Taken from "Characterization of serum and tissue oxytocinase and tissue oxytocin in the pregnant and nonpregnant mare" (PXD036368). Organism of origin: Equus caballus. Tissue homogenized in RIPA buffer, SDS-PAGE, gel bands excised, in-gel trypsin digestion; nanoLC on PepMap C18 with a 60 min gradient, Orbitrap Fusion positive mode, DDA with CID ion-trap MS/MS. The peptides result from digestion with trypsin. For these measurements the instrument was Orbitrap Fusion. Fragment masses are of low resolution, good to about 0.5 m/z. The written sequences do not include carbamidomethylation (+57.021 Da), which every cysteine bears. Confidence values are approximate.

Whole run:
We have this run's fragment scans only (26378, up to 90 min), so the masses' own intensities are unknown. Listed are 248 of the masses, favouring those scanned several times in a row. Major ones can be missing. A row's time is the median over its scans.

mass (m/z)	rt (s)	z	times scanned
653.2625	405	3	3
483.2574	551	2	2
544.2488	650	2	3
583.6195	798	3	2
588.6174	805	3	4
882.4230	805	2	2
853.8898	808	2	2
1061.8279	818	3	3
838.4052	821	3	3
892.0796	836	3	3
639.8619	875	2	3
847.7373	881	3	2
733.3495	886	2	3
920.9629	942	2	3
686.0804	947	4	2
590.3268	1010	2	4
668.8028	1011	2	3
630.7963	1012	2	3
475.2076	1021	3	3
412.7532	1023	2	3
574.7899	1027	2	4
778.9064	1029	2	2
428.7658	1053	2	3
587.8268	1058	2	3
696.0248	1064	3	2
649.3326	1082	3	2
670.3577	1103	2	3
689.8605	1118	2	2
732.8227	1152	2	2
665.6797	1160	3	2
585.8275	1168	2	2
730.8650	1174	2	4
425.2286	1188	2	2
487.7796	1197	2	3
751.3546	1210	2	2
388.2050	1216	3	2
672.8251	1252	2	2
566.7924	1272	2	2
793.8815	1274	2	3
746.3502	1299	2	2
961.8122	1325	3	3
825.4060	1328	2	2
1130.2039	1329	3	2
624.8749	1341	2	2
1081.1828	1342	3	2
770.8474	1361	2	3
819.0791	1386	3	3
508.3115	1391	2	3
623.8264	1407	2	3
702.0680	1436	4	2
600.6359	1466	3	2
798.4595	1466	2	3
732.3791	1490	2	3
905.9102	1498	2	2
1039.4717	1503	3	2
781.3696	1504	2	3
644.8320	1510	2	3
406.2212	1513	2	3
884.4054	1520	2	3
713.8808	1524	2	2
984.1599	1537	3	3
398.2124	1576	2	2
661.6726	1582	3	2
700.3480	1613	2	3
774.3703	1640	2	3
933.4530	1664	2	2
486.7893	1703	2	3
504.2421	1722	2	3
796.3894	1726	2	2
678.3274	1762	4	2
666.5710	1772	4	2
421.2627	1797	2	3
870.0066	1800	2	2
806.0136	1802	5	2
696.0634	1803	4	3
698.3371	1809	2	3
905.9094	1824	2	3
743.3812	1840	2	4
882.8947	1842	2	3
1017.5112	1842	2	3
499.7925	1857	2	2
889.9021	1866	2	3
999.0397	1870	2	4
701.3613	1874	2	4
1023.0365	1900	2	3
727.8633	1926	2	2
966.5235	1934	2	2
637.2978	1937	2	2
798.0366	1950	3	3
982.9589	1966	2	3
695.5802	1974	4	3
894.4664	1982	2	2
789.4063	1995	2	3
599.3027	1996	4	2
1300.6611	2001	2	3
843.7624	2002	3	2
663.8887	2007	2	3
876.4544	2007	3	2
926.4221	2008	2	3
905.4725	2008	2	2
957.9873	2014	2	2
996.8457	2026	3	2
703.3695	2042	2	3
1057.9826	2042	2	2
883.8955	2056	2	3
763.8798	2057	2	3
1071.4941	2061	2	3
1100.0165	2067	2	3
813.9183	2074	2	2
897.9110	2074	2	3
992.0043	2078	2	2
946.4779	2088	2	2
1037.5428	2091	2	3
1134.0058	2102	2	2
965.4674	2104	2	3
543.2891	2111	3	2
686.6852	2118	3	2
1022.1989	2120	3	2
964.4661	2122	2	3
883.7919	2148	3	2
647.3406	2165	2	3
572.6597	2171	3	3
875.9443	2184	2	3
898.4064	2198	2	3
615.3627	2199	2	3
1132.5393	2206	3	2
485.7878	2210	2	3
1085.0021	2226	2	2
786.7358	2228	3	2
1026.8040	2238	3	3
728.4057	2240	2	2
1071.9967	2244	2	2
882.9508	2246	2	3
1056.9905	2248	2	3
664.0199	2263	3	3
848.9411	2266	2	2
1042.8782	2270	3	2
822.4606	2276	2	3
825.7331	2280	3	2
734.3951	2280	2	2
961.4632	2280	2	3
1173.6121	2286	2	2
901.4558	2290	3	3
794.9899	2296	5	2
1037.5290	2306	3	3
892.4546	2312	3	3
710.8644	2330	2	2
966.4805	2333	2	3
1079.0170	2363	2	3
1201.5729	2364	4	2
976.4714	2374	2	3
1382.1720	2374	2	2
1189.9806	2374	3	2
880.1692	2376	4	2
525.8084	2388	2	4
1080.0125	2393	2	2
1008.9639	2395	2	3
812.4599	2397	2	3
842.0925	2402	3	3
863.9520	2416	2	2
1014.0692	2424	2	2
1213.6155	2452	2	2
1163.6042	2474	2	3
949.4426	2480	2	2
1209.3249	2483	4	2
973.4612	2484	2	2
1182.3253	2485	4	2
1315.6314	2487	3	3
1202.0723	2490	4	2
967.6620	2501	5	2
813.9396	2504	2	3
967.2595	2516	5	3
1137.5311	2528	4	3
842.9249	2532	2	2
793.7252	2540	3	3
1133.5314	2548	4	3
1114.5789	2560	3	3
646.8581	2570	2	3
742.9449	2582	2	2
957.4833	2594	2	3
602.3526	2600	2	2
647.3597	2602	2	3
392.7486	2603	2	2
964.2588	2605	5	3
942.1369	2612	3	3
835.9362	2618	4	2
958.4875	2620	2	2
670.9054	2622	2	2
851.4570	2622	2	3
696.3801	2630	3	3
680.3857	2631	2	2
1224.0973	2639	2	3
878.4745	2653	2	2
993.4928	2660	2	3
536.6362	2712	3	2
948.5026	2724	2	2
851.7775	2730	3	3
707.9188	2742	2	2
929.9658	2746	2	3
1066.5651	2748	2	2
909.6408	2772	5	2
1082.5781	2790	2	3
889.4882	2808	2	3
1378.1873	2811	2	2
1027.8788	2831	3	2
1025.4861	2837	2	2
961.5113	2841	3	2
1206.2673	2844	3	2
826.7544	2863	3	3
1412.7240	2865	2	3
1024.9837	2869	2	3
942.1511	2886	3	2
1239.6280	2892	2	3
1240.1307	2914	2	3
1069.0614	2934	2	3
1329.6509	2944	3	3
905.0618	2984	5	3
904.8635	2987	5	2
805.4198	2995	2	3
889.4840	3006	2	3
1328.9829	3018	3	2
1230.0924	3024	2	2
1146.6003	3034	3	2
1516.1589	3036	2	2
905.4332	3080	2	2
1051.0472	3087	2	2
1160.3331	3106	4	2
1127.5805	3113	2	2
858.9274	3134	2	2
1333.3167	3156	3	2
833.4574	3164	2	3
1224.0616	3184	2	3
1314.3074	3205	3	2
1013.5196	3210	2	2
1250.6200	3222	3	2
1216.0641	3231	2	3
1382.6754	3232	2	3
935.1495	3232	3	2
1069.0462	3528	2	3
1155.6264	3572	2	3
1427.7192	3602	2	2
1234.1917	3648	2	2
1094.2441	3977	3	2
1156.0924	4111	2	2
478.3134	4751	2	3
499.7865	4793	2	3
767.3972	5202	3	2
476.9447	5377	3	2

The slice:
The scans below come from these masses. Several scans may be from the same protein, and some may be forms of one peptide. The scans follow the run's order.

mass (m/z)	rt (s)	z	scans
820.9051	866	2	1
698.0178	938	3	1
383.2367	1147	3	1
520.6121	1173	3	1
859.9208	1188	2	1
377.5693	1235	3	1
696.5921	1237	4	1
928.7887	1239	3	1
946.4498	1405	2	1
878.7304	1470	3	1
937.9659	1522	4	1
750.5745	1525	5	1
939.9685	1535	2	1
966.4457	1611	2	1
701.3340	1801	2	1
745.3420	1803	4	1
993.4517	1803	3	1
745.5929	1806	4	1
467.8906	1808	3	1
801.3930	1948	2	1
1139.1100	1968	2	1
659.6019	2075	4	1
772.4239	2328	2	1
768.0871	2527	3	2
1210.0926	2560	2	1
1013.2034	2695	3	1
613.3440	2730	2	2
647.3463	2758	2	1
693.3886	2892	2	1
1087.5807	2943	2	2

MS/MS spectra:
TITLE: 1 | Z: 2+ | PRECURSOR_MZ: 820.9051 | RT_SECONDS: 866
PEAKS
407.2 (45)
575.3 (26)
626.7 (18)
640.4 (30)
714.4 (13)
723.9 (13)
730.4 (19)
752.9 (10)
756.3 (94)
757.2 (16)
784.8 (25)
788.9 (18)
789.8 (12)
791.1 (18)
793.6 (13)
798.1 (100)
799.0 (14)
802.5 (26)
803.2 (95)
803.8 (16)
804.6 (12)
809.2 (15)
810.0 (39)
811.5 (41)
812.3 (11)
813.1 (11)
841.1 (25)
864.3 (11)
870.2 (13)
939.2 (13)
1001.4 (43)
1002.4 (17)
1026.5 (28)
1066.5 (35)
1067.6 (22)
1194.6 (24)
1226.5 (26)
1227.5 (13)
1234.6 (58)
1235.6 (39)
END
What each peak is:
  407.2 y3+
  575.3 y5+
  1001.4 y11+
  1226.5 y14+
  640.4 b7+
  1066.5 b13+
  1234.6 b15+
  730.4 b17++
  811.5 parent-H2O++
  1002.4 y11+ iso1
  1067.6 b13+ iso1
  1227.5 y14+ iso1
  1235.6 b15+ iso1
Top hit: SQAKPGAPGGSGAPAPQY - high
Protein: Ephrin type-B receptor 4 (EPHB4, F7BG55)

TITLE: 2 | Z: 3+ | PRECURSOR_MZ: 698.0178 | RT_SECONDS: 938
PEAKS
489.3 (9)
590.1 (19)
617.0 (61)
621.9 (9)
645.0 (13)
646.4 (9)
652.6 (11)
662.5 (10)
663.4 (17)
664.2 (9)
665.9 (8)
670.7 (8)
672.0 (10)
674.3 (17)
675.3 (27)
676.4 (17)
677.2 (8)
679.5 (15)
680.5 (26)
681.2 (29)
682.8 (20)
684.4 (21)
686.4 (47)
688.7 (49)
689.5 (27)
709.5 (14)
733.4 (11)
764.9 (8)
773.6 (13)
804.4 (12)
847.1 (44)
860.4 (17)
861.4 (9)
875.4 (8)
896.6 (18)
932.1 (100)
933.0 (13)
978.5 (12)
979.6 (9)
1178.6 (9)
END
What each peak is:
  646.4 y6+
  733.4 y7+
  804.4 y8+
  875.4 y9+
  617.0 y12++
  681.2 y13++
  709.5 y14++
  773.6 y15++
  847.1 y16++
  896.6 y17++
  932.1 y18++
  621.9 y18+++
  675.3 b6+
  860.4 b8+
  645.0 b12++
  680.5 b13++
  861.4 b8+ iso1
Top hit: TQAVM(ox)QGKPPYAASAEEVAK - very high
Protein: Family with sequence similarity 120 member A (FAM120A, A0A3Q2HID9)

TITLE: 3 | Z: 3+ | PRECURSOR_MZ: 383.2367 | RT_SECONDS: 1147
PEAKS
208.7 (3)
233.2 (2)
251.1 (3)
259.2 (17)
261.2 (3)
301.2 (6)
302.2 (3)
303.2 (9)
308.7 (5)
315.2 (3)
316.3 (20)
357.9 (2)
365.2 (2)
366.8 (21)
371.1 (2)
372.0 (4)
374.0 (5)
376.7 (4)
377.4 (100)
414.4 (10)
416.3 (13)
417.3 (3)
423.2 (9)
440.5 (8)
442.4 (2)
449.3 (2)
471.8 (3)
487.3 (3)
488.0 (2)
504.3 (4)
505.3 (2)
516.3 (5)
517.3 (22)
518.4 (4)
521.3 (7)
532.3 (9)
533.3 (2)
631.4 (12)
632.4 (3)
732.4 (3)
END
What each peak is:
  303.2 y2+
  416.3 y3+
  208.7 y3++
  517.3 y4+
  259.2 y4++
  308.7 y5++
  449.3 y8++
  251.1 b2+
  532.3 b5+
  631.4 b6+
  316.3 b6++
  732.4 b7+
  366.8 b7++
  423.2 b8++
  487.3 b9++
  414.4 b8-H2O++
  377.4 parent-H2O+++
  417.3 y3+ iso1
  518.4 y4+ iso1
  533.3 b5+ iso1
  632.4 b6+ iso1
Top hit: LHPIAVTLQR - very high
Protein: Cholesterol side-chain cleavage enzyme, mitochondrial (CYP11A1, O46515)

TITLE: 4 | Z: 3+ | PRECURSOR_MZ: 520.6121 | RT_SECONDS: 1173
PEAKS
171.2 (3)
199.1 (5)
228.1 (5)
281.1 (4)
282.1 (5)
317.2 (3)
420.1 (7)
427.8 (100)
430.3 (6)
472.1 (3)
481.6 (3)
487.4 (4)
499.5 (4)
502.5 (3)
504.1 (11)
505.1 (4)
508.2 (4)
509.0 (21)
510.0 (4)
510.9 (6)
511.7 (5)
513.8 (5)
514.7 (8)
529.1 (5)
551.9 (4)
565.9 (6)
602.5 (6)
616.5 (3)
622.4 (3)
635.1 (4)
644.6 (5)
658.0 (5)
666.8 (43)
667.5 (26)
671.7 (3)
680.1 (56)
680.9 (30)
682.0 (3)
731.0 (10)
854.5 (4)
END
What each peak is:
  317.2 y3+
  430.3 y4+
  472.1 y8++
  602.5 y10++
  666.8 y11++
  731.0 y12++
  504.1 b4+
  565.9 b9++
  622.4 b10++
  505.1 b4+ iso1
Top hit: VQEM(ox)LREEVLAAR - very high
Protein: Cholesterol side-chain cleavage enzyme, mitochondrial (CYP11A1, O46515)

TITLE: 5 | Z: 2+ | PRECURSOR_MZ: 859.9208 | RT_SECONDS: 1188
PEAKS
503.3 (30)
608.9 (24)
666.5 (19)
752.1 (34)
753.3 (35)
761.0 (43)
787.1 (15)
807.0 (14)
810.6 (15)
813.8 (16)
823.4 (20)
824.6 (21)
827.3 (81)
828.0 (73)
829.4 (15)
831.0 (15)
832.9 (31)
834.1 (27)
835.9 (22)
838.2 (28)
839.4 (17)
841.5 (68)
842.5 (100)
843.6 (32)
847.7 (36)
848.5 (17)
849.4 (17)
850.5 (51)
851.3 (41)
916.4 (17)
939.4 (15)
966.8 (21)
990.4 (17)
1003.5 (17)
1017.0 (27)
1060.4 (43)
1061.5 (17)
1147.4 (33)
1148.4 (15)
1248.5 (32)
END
What each peak is:
  503.3 y4+
  666.5 y5+
  753.3 y6+
  916.4 y7+
  1003.5 y8+
  1060.4 y9+
  1147.4 y10+
  1248.5 y11+
  761.0 y14++
  810.6 y15++
  850.5 parent-H2O++
  1061.5 y9+ iso1
  1148.4 y10+ iso1
Top hit: VVGNTTSGSYSYSIQR - very high
Protein: Dimethylglycine dehydrogenase, mitochondrial (DMGDH, A0A9L0R6B0)

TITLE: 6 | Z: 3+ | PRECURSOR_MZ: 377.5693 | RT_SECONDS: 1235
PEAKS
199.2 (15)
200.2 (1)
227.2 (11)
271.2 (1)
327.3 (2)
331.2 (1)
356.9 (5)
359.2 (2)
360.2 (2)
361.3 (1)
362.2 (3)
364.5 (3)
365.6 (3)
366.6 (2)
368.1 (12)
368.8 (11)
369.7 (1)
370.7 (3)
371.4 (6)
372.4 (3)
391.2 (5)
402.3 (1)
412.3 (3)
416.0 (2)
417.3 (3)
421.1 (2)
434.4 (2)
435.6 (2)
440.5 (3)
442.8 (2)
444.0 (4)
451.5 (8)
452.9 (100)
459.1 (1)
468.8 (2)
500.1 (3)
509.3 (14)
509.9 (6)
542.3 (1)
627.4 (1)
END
What each peak is:
  391.2 y3+
  417.3 y7++
  452.9 y8++
  509.3 y9++
  227.2 b2+
  370.7 b7++
  199.2 a2+
Top hit: LLASNKLPFK - very high
Protein: Cholesterol side-chain cleavage enzyme, mitochondrial (CYP11A1, O46515)

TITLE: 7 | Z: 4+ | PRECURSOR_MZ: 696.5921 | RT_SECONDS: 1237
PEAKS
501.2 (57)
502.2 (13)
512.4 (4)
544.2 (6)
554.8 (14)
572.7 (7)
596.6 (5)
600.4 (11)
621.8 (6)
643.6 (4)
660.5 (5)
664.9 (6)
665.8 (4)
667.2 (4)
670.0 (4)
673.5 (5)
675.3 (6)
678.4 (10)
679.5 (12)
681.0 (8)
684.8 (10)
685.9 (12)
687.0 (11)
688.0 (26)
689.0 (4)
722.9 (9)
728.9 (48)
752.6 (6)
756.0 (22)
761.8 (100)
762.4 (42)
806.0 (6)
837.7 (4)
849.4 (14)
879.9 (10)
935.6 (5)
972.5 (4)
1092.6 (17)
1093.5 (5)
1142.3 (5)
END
What each peak is:
  501.2 y4+
  600.4 y5+
  722.9 y14++
  678.4 b7+
  621.8 b12++
  806.0 b16++
  849.4 b17++
  935.6 b19++
  1092.6 b22++
  728.9 b22+++
  1142.3 b23++
  761.8 b23+++
  879.9 b26+++
  660.5 b7-H2O+
  502.2 y4+ iso1
Top hit: LGHGLLSGEYSKPAAESGDGEQVPEQK - high
Protein: Ubiquitin carboxyl-terminal hydrolase (USP5, A0A9L0TL35)

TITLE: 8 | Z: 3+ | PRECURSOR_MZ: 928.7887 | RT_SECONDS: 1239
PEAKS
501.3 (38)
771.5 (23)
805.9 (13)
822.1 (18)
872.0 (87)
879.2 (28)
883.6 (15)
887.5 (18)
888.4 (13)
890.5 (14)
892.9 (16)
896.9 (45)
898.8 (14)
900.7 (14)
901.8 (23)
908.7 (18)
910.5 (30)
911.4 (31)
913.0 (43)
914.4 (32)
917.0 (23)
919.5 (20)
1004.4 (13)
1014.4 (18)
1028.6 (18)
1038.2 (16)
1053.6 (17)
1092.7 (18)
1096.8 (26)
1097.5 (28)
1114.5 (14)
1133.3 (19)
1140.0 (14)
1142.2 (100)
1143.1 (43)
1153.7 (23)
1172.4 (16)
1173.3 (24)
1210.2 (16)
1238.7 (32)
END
What each peak is:
  501.3 y4+
  914.4 y8+
  1173.3 y11+
  771.5 y15++
  879.2 y17++
  1053.6 y20++
  1096.8 y21++
  1153.7 y22++
  1210.2 y23++
  1238.7 y24++
  872.0 y25+++
  1114.5 b11+
  805.9 b16++
  1028.6 b21++
  1092.7 b22++
  1142.2 b23++
Top hit: LGHGLLSGEYSKPAAESGDGEQVPEQK with an M+1 precursor - very high
Protein: Ubiquitin carboxyl-terminal hydrolase (USP5, A0A9L0TL35)

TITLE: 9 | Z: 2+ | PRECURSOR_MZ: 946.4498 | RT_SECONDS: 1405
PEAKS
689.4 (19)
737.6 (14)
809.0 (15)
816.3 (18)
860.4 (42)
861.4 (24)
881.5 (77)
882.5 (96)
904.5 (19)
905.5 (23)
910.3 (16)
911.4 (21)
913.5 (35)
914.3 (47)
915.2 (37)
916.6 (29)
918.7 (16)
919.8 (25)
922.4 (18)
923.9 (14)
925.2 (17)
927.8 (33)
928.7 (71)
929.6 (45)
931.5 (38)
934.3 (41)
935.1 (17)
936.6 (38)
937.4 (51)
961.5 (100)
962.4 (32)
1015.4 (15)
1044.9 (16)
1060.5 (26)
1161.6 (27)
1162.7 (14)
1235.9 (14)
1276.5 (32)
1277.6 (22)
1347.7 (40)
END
What each peak is:
  689.4 y5+
  860.4 y7+
  961.5 y8+
  1060.5 y9+
  1161.6 y10+
  1276.5 y11+
  1347.7 y12+
  931.5 b10+
  914.3 b10-NH3+
  1015.4 b11-NH3+
  937.4 parent-H2O++
  861.4 y7+ iso1
  962.4 y8+ iso1
  1162.7 y10+ iso1
  1277.6 y11+ iso1
Top hit: GSNTNAADTVTGNCLLQR - high
Protein: Rabankyrin-5 (ANKFY1, A0A9L0SDT5)

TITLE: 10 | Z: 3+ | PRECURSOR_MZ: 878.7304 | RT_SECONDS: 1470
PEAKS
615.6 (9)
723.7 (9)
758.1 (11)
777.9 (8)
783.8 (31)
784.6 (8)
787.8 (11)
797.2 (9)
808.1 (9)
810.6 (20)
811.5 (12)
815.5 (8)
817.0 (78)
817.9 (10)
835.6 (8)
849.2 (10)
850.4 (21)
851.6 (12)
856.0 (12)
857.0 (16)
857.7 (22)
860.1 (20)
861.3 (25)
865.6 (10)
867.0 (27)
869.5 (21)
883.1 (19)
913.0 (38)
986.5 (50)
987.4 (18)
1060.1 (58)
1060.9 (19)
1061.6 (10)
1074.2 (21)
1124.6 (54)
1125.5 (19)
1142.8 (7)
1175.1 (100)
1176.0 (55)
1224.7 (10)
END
What each peak is:
  1142.8 y11+
  615.6 y12++
  723.7 y14++
  913.0 y17++
  986.5 y18++
  1060.1 y19++
  1124.6 y20++
  1175.1 y21++
  1224.7 y22++
  817.0 y22+++
  810.6 b7+
  777.9 y21-H2O+++
  869.5 y16++ or a8+
  811.5 b7+ iso1
Top hit: GEVTEM(ox)FSYEESSPKDPAAVTESK - high
Protein: Histocompatibility minor 13 (HM13, A0A3Q2KKI1)

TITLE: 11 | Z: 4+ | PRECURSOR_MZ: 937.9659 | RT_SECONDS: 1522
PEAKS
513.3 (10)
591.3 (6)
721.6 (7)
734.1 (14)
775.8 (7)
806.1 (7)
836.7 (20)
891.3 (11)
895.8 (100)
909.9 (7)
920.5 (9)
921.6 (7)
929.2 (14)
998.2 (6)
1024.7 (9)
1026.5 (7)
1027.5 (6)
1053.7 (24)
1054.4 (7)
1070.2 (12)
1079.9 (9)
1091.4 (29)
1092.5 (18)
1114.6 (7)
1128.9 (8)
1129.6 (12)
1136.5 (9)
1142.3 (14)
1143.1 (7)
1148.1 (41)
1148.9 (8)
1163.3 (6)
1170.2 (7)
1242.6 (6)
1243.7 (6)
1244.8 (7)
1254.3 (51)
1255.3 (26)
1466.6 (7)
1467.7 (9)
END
Compared with scan 7, the neutral mass is about 965.50 Da heavier. The peaks in common include scan 7's b16++ and b23++. Moved by the same mass: scan 7's y4+ to 1466.6 (y13+ here).
What each peak is:
  513.3 y5+
  1466.6 y13+
  734.1 y13++
  998.2 y18++
  1026.5 y19++
  1070.2 y20++
  1170.2 y22++
  1254.3 y24++
  836.7 y24+++
  1024.7 y29+++
  1053.7 y30+++
  1091.4 y31+++
  1128.9 y32+++
  1148.1 y33+++
  591.3 b6+
  1114.6 b11+
  1242.6 b12+
  806.1 b16++
  1142.3 b23++
  1079.9 b31+++
  1136.5 b33+++
Top hit: LGHGLLSGEYSKPAAESGDGEQVPEQKEVQDGIAPR - high
Protein: Ubiquitin carboxyl-terminal hydrolase (USP5, A0A9L0TL35)

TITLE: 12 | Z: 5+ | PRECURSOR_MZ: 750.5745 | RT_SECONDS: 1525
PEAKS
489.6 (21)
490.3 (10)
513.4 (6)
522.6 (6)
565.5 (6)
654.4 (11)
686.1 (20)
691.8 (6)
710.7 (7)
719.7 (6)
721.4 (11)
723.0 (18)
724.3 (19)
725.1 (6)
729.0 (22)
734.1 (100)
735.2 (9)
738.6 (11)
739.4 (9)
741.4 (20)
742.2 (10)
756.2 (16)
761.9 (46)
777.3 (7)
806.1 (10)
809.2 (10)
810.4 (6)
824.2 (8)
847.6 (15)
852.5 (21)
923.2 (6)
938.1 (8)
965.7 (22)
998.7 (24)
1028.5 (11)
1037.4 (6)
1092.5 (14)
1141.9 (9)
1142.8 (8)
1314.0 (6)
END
The same neutral mass as scan 11, in a different charge state and at about the same time. Recurring here: that scan's b16++, y5+ and y13++.
What each peak is:
  513.4 y5+
  734.1 y13++
  847.6 y15++
  741.4 b15++
  806.1 b16++
  1028.5 b21++
  1092.5 b22++
  729.0 b22+++
  761.9 b23+++
  965.7 b28+++
  1141.9 b23++ or y33-H2O+++
Top hit: LGHGLLSGEYSKPAAESGDGEQVPEQKEVQDGIAPR - high
Protein: Ubiquitin carboxyl-terminal hydrolase (USP5, A0A9L0TL35)

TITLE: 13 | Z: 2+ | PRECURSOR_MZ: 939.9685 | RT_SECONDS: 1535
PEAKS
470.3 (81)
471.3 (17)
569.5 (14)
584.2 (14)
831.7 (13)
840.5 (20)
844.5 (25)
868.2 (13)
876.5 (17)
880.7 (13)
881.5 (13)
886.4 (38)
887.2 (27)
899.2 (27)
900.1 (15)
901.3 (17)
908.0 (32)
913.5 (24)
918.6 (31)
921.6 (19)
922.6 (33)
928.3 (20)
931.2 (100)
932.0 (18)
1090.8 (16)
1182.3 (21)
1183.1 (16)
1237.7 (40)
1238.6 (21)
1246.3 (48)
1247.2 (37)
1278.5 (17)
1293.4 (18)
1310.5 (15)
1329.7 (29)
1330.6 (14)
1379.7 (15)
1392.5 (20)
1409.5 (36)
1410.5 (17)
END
What each peak is:
  470.3 y4+
  569.5 y5+
  844.5 y7+
  1090.8 y9+
  1278.5 y11+
  1379.7 y12+
  840.5 y15++
  1310.5 b12+
  1409.5 b13+
  584.2 b6-NH3+
  1293.4 b12-NH3+
  1392.5 b13-NH3+
  931.2 parent-H2O++
  471.3 y4+ iso1
  1410.5 b13+ iso1
Top hit: QAQGDTSTM(ox)VQM(ox)VPLLK - high
Protein: Cholesterol side-chain cleavage enzyme, mitochondrial (CYP11A1, O46515)

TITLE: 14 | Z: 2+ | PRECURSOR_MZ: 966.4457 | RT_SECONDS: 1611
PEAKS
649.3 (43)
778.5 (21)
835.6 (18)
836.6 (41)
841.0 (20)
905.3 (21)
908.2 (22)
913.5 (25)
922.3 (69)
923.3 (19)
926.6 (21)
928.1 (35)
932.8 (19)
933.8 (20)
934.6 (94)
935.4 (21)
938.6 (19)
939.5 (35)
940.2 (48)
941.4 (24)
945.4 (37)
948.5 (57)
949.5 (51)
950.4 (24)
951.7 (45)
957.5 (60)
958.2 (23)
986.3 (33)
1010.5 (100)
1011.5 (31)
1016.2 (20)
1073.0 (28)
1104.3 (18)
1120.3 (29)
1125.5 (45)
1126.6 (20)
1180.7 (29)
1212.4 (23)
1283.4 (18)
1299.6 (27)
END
What each peak is:
  649.3 y7+
  913.5 y9+
  1010.5 y10+
  1125.5 y11+
  1212.4 y12+
  1299.6 y13+
  836.6 y16++
  922.3 b8+
  1120.3 b10+
  1283.4 b11+
  905.3 b8-NH3+
  957.5 parent-H2O++
  923.3 b8+ iso1
  1011.5 y10+ iso1
  1126.6 y11+ iso1
Top hit: FLEENSSDPTYTSSLGGK - high
Protein: Ephrin type-B receptor 4 (EPHB4, F7BG55)

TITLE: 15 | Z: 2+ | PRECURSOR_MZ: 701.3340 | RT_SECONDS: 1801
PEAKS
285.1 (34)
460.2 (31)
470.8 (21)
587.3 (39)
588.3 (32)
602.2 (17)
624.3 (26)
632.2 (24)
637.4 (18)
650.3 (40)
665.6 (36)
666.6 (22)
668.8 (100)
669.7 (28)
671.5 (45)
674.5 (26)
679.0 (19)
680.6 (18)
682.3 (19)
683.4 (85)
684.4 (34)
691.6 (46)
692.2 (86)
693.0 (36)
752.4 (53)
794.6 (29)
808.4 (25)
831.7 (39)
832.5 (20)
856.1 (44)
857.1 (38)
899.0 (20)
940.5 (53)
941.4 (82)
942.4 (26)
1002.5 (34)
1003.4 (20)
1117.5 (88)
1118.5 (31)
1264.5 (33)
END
What each peak is:
  752.4 y6+
  1002.5 y8+
  1117.5 y9+
  1264.5 y10+
  285.1 b2+
  650.3 b5+
  632.2 b5-H2O+
  692.2 parent-H2O++
  1003.4 y8+ iso1
  1118.5 y9+ iso1
Top hit: HFDSYPGIFYR - high
Protein: Cholesterol side-chain cleavage enzyme, mitochondrial (CYP11A1, O46515)

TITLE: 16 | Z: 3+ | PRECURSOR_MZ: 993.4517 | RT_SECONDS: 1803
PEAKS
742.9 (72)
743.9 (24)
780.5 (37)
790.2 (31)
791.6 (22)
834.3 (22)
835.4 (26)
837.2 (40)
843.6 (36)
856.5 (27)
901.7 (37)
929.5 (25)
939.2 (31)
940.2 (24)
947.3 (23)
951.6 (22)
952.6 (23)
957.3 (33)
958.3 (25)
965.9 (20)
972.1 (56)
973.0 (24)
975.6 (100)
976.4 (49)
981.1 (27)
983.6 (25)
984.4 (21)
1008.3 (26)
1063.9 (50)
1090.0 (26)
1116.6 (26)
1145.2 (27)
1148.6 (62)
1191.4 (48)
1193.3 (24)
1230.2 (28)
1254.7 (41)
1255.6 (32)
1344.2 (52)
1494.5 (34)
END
What each peak is:
  837.2 y6+
  742.9 y12++
  1148.6 y19++
  1230.2 y20++
  1344.2 y22++
  939.2 y23+++
  1191.4 b9+
  1494.5 b12+
  1145.2 b19++
Top hit: YKVEYPTM(ox)YSTDPENGHLFNCIQR - high
Protein: Glutathione S-transferase 3, mitochondrial (MGST3, F6Z037)

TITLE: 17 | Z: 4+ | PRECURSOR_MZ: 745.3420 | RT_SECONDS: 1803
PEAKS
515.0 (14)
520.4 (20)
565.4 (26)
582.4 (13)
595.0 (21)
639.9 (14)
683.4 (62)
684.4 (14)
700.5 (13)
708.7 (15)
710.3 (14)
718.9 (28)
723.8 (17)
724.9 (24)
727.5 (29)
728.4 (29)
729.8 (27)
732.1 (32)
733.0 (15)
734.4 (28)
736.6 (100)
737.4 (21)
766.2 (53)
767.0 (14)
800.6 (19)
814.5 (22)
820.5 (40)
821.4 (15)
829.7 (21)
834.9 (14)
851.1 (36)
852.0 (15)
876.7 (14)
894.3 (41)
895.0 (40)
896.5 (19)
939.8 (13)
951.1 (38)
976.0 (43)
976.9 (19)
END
What each peak is:
  800.6 y13++
  851.1 y14++
  894.3 y15++
  976.0 y16++
  766.2 y19+++
  820.5 y20+++
  520.4 b4+
  683.4 b5+
  515.0 b8++
  639.9 b10++
  684.4 b5+ iso1
Top hit: YKVEYPTM(ox)YSTDPENGHLFNCIQR - high
Protein: Glutathione S-transferase 3, mitochondrial (MGST3, F6Z037)

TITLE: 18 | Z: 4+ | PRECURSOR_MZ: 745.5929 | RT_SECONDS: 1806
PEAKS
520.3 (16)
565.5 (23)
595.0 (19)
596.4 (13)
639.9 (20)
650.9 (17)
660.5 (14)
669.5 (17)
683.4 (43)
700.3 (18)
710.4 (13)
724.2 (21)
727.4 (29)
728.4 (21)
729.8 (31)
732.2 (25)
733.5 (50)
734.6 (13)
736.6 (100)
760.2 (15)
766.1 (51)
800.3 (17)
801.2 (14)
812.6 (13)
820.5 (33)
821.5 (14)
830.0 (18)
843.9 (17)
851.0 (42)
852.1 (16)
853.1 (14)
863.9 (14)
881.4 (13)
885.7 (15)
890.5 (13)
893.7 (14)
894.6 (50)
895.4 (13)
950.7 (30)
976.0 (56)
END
What each peak is:
  950.7 y7+
  851.0 y14++
  894.6 y15++
  976.0 y16++
  766.1 y19+++
  520.3 b4+
  683.4 b5+
  881.4 b7+
  596.4 b9++
  639.9 b10++
  820.5 y20+++ or y6-NH3+
Top hit: YKVEYPTM(ox)YSTDPENGHLFNCIQR with an M+1 precursor - moderate; alternatively YKVEYP(ox)TMYSTDPENGHLFNCIQR with an M+1 precursor - very low
Positional isomers that this scan does not fully resolve.
Protein: Glutathione S-transferase 3, mitochondrial (MGST3, F6Z037)

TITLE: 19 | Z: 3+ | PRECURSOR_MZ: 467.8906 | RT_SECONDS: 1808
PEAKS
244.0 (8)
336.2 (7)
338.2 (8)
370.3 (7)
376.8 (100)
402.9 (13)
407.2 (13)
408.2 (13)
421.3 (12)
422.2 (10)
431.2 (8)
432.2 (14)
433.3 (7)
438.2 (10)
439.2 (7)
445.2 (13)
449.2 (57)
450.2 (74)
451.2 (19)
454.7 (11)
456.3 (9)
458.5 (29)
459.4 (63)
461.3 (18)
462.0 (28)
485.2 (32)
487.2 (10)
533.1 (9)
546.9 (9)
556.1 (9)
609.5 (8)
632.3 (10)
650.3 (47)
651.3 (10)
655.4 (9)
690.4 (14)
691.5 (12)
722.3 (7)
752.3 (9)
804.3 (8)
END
What each peak is:
  338.2 y2+
  485.2 y3+
  655.4 y5+
  752.3 y6+
  376.8 y6++
  458.5 y7++
  487.2 b4+
  244.0 b4++
  650.3 b5+
  804.3 b7+
  402.9 b7++
  459.4 b8++
  533.1 b9++
  450.2 b8-H2O++
  462.0 parent-H2O+++
  651.3 b5+ iso1
Top hit: HFDSYPGIFYR - very high
Protein: Cholesterol side-chain cleavage enzyme, mitochondrial (CYP11A1, O46515)

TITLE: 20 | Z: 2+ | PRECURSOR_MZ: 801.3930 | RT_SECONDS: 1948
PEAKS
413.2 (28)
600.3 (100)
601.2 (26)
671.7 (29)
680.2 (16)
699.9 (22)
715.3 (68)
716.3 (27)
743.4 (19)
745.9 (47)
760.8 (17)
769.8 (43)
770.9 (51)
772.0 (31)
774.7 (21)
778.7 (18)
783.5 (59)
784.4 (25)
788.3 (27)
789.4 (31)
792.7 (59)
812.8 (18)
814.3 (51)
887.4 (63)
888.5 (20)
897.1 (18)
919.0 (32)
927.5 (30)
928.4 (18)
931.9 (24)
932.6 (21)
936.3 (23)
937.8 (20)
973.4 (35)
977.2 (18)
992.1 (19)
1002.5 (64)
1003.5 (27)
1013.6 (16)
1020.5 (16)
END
What each peak is:
  600.3 y5+
  715.3 y6+
  814.3 y7+
  927.5 y8+
  788.3 b7+
  887.4 b8+
  1002.5 b9+
  413.2 b4-H2O+
  792.7 parent-H2O++
  601.2 y5+ iso1
  716.3 y6+ iso1
  888.5 b8+ iso1
  928.4 y8+ iso1
  1003.5 b9+ iso1
Top hit: LGM(ox)LDEIVDPEAQR - high
Protein: a variant or close relative of Cholesterol side-chain cleavage enzyme, mitochondrial (CYP11A1, O46515)

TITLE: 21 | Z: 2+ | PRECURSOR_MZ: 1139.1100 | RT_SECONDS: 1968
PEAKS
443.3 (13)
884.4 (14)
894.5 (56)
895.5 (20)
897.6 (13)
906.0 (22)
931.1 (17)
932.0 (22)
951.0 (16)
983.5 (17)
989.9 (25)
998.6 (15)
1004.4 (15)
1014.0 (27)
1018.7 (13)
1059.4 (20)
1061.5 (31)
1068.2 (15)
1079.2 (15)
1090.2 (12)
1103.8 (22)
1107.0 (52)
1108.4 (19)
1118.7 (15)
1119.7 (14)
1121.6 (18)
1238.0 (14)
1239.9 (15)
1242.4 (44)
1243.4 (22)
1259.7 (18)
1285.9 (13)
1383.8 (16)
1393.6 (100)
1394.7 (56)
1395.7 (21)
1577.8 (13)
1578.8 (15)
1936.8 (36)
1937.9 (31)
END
What each peak is:
  1393.6 y13+
  1578.8 y15+
  1018.7 y19++
  1068.2 y20++
  1103.8 y21++
  884.4 b9+
  1936.8 b19+
  1059.4 y20-H2O++
  1394.7 y13+ iso1
  1937.9 b19+ iso1
Top hit: AAVAWEAGKPVSIEEVEVAPPK - high
Protein: Alcohol dehydrogenase class-3 (ADH5, P19854)

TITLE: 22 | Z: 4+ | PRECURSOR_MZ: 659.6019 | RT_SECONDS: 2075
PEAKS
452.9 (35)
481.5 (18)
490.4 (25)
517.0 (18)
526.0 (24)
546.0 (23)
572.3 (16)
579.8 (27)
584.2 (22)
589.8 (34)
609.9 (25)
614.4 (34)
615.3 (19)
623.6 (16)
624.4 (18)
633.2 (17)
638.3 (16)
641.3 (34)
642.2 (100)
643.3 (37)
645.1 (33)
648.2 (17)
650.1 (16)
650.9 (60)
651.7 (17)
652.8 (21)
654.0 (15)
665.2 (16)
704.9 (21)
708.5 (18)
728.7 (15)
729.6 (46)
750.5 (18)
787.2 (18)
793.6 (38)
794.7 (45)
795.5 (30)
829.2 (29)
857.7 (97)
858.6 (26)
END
What each peak is:
  614.4 y11++
  729.6 y13++
  793.6 y14++
  829.2 y15++
  857.7 y16++
  708.5 b8+
  490.4 b11++
  526.0 b12++
  589.8 b13++
  704.9 b15++
  750.5 y7-NH3+
Top hit: SGAHVNAATLGAQETPLHLVALYSSK - high
Protein: Rabankyrin-5 (ANKFY1, A0A9L0SDT5)

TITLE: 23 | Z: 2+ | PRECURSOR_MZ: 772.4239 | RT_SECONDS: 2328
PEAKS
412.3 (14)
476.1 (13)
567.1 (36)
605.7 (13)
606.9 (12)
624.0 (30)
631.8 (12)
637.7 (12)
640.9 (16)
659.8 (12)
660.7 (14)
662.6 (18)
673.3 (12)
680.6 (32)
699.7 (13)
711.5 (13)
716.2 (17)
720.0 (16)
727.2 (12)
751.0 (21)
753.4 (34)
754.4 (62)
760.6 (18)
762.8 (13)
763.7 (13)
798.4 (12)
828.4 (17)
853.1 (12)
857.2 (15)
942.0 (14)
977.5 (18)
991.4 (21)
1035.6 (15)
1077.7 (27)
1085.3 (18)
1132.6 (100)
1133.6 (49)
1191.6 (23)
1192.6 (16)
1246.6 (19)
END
What each peak is:
  476.1 y4+
  1035.6 y9+
  1132.6 y10+
  567.1 y10++
  1246.6 y11+
  624.0 y11++
  680.6 y12++
  716.2 y13++
  412.3 b4+
  763.7 parent-H2O++
  1133.6 y10+ iso1
Top hit: LALNPEVM(ox)ALESIK - very high
Protein: Cholesterol side-chain cleavage enzyme, mitochondrial (CYP11A1, O46515)

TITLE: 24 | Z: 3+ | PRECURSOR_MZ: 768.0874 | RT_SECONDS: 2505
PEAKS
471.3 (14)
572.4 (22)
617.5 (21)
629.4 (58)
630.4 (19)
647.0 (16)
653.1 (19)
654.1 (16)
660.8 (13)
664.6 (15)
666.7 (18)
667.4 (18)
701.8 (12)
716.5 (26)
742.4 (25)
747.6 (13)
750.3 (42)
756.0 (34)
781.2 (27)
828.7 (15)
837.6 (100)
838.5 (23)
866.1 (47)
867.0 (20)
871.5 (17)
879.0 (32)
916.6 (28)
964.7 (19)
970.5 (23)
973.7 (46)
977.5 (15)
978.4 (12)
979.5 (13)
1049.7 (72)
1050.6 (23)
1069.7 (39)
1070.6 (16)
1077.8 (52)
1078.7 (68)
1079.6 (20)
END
What each peak is:
  471.3 y4+
  572.4 y5+
  629.4 y6+
  742.4 y7+
  871.5 y8+
  970.5 y9+
  1069.7 y10+
  617.5 b11++
  716.5 b13++
  781.2 b14++
  837.6 b15++
  866.1 b16++
  916.6 b17++
  973.7 b18++
  1078.7 b20++
  828.7 b15-H2O++
  964.7 b18-H2O++
  630.4 y6+ iso1
  1070.6 y10+ iso1
Top hit: KAVFN(deam)GLNQM(ox)IVVELGTNPLK - moderate; alternatively KAVFNGLN(deam)QM(ox)IVVELGTNPLK - very low
Positional isomers that this scan does not fully resolve.
Protein: Decorin (DCN, O46542)

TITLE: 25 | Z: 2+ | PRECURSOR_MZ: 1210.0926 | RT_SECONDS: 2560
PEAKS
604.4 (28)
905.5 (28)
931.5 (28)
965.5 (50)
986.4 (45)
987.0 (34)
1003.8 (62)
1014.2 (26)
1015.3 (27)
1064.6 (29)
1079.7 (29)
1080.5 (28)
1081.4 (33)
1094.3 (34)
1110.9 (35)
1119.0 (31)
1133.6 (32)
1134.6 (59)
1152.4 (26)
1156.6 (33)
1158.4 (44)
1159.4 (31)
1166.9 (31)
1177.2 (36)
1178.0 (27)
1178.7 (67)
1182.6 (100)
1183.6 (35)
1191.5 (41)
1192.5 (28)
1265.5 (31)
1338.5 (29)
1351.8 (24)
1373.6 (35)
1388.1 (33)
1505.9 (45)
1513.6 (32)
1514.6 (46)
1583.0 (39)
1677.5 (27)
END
What each peak is:
  965.5 y8+
  1265.5 y11+
  1513.6 y13+
  1152.4 b10+
  1134.6 b10-H2O+
  1191.5 b11-H2O+ or y10-NH3+
Top hit: TLVQVSIYTM(ox)GQDPTFFSNPR with an M+2 precursor - very low; alternatively TLVQVSIYTM(ox)GQ(deam)DPTFFSNPR with an M+1 precursor - very low; alternatively TLVQ(deam)VSIYTM(ox)GQDPTFFSNPR with an M+1 precursor - very low
A deamidated peptide is hard to tell from a heavier isotope of the unmodified one.
Protein: Cholesterol side-chain cleavage enzyme, mitochondrial (CYP11A1, O46515), if the peptide is right

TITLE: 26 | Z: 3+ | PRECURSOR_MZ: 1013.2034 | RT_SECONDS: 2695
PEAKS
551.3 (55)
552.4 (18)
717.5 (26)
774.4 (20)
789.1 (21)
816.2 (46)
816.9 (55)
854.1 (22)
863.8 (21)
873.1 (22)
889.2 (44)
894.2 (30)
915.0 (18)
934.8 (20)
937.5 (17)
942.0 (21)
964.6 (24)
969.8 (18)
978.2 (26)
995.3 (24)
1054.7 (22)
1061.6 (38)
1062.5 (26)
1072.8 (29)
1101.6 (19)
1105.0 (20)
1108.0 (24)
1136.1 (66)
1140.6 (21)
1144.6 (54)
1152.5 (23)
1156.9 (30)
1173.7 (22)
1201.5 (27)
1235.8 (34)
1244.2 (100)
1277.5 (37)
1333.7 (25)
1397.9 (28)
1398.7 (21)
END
What each peak is:
  551.3 y5+
  717.5 y13++
  774.4 y14++
  1244.2 b24++
  1397.9 b27++
  552.4 y5+ iso1
Top hit: HGLASLTAELLQQGANPNLQTEEAPPLPK - low
Protein: Rabankyrin-5 (ANKFY1, A0A9L0SDT5), if the peptide is right

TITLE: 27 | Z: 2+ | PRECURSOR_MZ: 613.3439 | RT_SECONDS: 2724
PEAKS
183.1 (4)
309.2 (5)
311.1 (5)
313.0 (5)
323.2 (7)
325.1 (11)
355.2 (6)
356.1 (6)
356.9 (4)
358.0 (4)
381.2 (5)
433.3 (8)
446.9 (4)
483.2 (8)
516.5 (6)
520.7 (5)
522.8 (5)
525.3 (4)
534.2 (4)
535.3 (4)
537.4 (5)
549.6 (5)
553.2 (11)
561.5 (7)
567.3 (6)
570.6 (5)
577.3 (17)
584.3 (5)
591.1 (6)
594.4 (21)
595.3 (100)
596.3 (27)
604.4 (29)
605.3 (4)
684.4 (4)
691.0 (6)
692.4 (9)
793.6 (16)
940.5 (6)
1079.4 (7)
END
What each peak is:
  692.4 y6+
  793.6 y7+
  940.5 y8+
  433.3 b4+
  534.2 b5+
  1079.4 b10+
  355.2 y3-H2O+
  577.3 a6+
Top hit: GDLFTATFLIK - very high
Protein: Rabankyrin-5 (ANKFY1, A0A9L0SDT5)

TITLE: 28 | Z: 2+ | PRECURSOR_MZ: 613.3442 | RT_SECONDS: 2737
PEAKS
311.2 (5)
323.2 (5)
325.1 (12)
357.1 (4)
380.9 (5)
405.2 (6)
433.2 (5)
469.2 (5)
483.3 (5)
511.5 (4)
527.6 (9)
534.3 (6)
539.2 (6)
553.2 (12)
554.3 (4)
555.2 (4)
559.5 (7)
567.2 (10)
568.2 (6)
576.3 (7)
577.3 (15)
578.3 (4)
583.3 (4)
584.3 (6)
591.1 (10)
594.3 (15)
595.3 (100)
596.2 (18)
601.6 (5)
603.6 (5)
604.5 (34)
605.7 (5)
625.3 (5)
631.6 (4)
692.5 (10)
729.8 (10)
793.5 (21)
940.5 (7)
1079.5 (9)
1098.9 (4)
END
The same precursor as scan 27 and at about the same time. Shared peaks include that scan's b4+, b5+, b10+, y6+, y7+ and y8+.
What each peak is:
  311.2 y5++
  692.5 y6+
  793.5 y7+
  940.5 y8+
  527.6 y9++
  433.2 b4+
  534.3 b5+
  1079.5 b10+
  405.2 a4+
  577.3 a6+
  604.5 parent-H2O++
Top hit: GDLFTATFLIK - very high
Protein: Rabankyrin-5 (ANKFY1, A0A9L0SDT5)

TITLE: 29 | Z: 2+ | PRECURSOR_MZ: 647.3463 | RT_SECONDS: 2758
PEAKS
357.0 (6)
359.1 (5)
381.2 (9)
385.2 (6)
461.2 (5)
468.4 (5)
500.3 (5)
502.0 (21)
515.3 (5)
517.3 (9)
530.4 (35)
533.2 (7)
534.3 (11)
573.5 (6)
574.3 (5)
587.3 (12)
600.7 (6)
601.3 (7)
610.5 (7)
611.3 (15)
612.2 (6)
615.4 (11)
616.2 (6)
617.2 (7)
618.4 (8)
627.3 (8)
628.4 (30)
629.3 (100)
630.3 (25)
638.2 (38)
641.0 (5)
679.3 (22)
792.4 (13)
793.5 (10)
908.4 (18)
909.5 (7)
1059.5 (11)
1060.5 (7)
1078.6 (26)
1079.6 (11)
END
What each peak is:
  679.3 y5+
  792.4 y6+
  502.0 y8++
  1059.5 y9+
  530.4 y9++
  615.4 b6+
  533.2 y4-NH3+
  587.3 a6+
  638.2 parent-H2O++
  616.2 b6+ iso1
  1060.5 y9+ iso1
Top hit: FSGPIIEDLFR - high
Protein: Cholesterol side-chain cleavage enzyme, mitochondrial (CYP11A1, O46515)

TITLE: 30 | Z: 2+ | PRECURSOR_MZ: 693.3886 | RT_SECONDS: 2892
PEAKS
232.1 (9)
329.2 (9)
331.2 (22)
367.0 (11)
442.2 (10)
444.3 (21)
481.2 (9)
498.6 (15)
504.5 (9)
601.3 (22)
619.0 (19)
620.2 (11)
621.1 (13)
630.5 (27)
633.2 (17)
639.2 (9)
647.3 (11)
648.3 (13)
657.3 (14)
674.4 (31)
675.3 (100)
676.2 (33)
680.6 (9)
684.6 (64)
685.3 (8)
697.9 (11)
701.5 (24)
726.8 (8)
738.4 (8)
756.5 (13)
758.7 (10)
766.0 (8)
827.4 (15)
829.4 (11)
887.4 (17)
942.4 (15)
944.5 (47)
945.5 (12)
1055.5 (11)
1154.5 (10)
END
What each peak is:
  232.1 y2+
  331.2 y3+
  444.3 y4+
  630.5 y5+
  701.5 y6+
  887.4 y7+
  944.5 y8+
  601.3 y11++
  329.2 b4+
  442.2 b5+
  756.5 b8+
  942.4 b9+
  1055.5 b10+
  1154.5 b11+
  481.2 b6-H2O+
  738.4 b8-H2O+
  684.6 parent-H2O++
  945.5 y8+ iso1
Top hit: IASGLGWAWIVGR - very high
Protein: Glutathione S-transferase 3, mitochondrial (MGST3, F6Z037)

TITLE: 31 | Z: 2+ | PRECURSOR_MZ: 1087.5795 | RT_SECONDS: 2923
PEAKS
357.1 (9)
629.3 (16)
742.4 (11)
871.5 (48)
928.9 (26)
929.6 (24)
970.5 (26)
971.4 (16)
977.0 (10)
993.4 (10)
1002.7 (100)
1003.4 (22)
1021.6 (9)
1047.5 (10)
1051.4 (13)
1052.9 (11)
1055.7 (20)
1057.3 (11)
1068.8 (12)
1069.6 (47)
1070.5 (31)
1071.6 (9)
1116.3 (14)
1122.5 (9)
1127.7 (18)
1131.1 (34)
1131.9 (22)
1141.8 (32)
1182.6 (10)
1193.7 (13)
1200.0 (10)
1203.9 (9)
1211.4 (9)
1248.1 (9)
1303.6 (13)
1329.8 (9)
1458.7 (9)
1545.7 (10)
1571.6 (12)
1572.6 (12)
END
What each peak is:
  357.1 y3+
  629.3 y6+
  742.4 y7+
  871.5 y8+
  970.5 y9+
  1069.6 y10+
  1182.6 y11+
  1329.8 y12+
  928.9 y17++
  1002.7 y18++
  1303.6 b12+
  1545.7 b14+
  993.4 y18-H2O++
  971.4 y9+ iso1
  1070.5 y10+ iso1
Top hit: AVFN(deam)GLNQM(ox)IVVELGTNPLK - low; alternatively AVFNGLNQ(deam)M(ox)IVVELGTNPLK - very low; alternatively AVFNGLN(deam)QM(ox)IVVELGTNPLK - very low
Positional isomers that this scan does not fully resolve.
Protein: Decorin (DCN, O46542)

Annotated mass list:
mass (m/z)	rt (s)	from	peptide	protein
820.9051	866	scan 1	SQAKPGAPGGSGAPAPQY	EPHB4
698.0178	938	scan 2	TQAVM(ox)QGKPPYAASAEEVAK	FAM120A
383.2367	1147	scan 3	LHPIAVTLQR	CYP11A1
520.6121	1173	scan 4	VQEM(ox)LREEVLAAR	CYP11A1
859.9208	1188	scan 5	VVGNTTSGSYSYSIQR	DMGDH
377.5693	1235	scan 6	LLASNKLPFK	CYP11A1
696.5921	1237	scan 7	LGHGLLSGEYSKPAAESGDGEQVPEQK	USP5
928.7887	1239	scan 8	LGHGLLSGEYSKPAAESGDGEQVPEQK with an M+1 precursor	USP5
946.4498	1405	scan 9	GSNTNAADTVTGNCLLQR	ANKFY1
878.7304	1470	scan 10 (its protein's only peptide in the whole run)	GEVTEM(ox)FSYEESSPKDPAAVTESK	HM13 (rests on one peptide)
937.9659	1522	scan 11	LGHGLLSGEYSKPAAESGDGEQVPEQKEVQDGIAPR	USP5
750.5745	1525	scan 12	LGHGLLSGEYSKPAAESGDGEQVPEQKEVQDGIAPR	USP5
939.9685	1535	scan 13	QAQGDTSTM(ox)VQM(ox)VPLLK	CYP11A1
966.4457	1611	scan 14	FLEENSSDPTYTSSLGGK	EPHB4
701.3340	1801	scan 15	HFDSYPGIFYR	CYP11A1
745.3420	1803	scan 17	YKVEYPTM(ox)YSTDPENGHLFNCIQR	MGST3
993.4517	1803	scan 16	YKVEYPTM(ox)YSTDPENGHLFNCIQR	MGST3
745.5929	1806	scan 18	YKVEYPTM(ox)YSTDPENGHLFNCIQR with an M+1 precursor (site uncertain)	MGST3
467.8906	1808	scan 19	HFDSYPGIFYR	CYP11A1
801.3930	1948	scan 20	LGM(ox)LDEIVDPEAQR	a variant or close relative of CYP11A1
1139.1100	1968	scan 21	AAVAWEAGKPVSIEEVEVAPPK	ADH5
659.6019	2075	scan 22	SGAHVNAATLGAQETPLHLVALYSSK	ANKFY1
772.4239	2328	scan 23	LALNPEVM(ox)ALESIK	CYP11A1
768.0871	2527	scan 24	KAVFN(deam)GLNQM(ox)IVVELGTNPLK (site uncertain)	DCN
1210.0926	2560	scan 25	TLVQVSIYTM(ox)GQDPTFFSNPR with an M+2 precursor (only a guess)	CYP11A1, if the peptide is right
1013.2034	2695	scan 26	HGLASLTAELLQQGANPNLQTEEAPPLPK (uncertain)	ANKFY1, if the peptide is right
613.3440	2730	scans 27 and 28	GDLFTATFLIK	ANKFY1
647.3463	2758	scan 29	FSGPIIEDLFR	CYP11A1
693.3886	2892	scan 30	IASGLGWAWIVGR	MGST3
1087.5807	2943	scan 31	AVFN(deam)GLNQM(ox)IVVELGTNPLK (site uncertain)	DCN

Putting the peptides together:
- Scans 1 and 14: 2 peptides of Ephrin type-B receptor 4 (EPHB4, F7BG55). These scans cover residues 764-781 and 970-987 of its 987 residues.
- Scans 3, 4, 6, 13, 15, 19, 20, 23 and 29: 8 peptides of Cholesterol side-chain cleavage enzyme, mitochondrial (CYP11A1, O46515) or of its close relatives. Scan 25 may belong here too.
- Scans 7, 8, 11 and 12: 2 peptides of Ubiquitin carboxyl-terminal hydrolase (USP5, A0A9L0TL35). These scans cover residues 413-448 of its 848 residues.
- Scans 9, 22, 27 and 28: 3 peptides of Rabankyrin-5 (ANKFY1, A0A9L0SDT5). These scans cover residues 342-378 and 489-506 of its 1211 residues. Scan 26 may belong here too.
- Scans 16, 17, 18 and 30: 2 peptides of Glutathione S-transferase 3, mitochondrial (MGST3, F6Z037). These scans cover residues 78-101 and 127-139 of its 197 residues.
- Scans 24 and 31: 2 peptides of Decorin (DCN, O46542). These scans cover residues 168-188 of its 360 residues.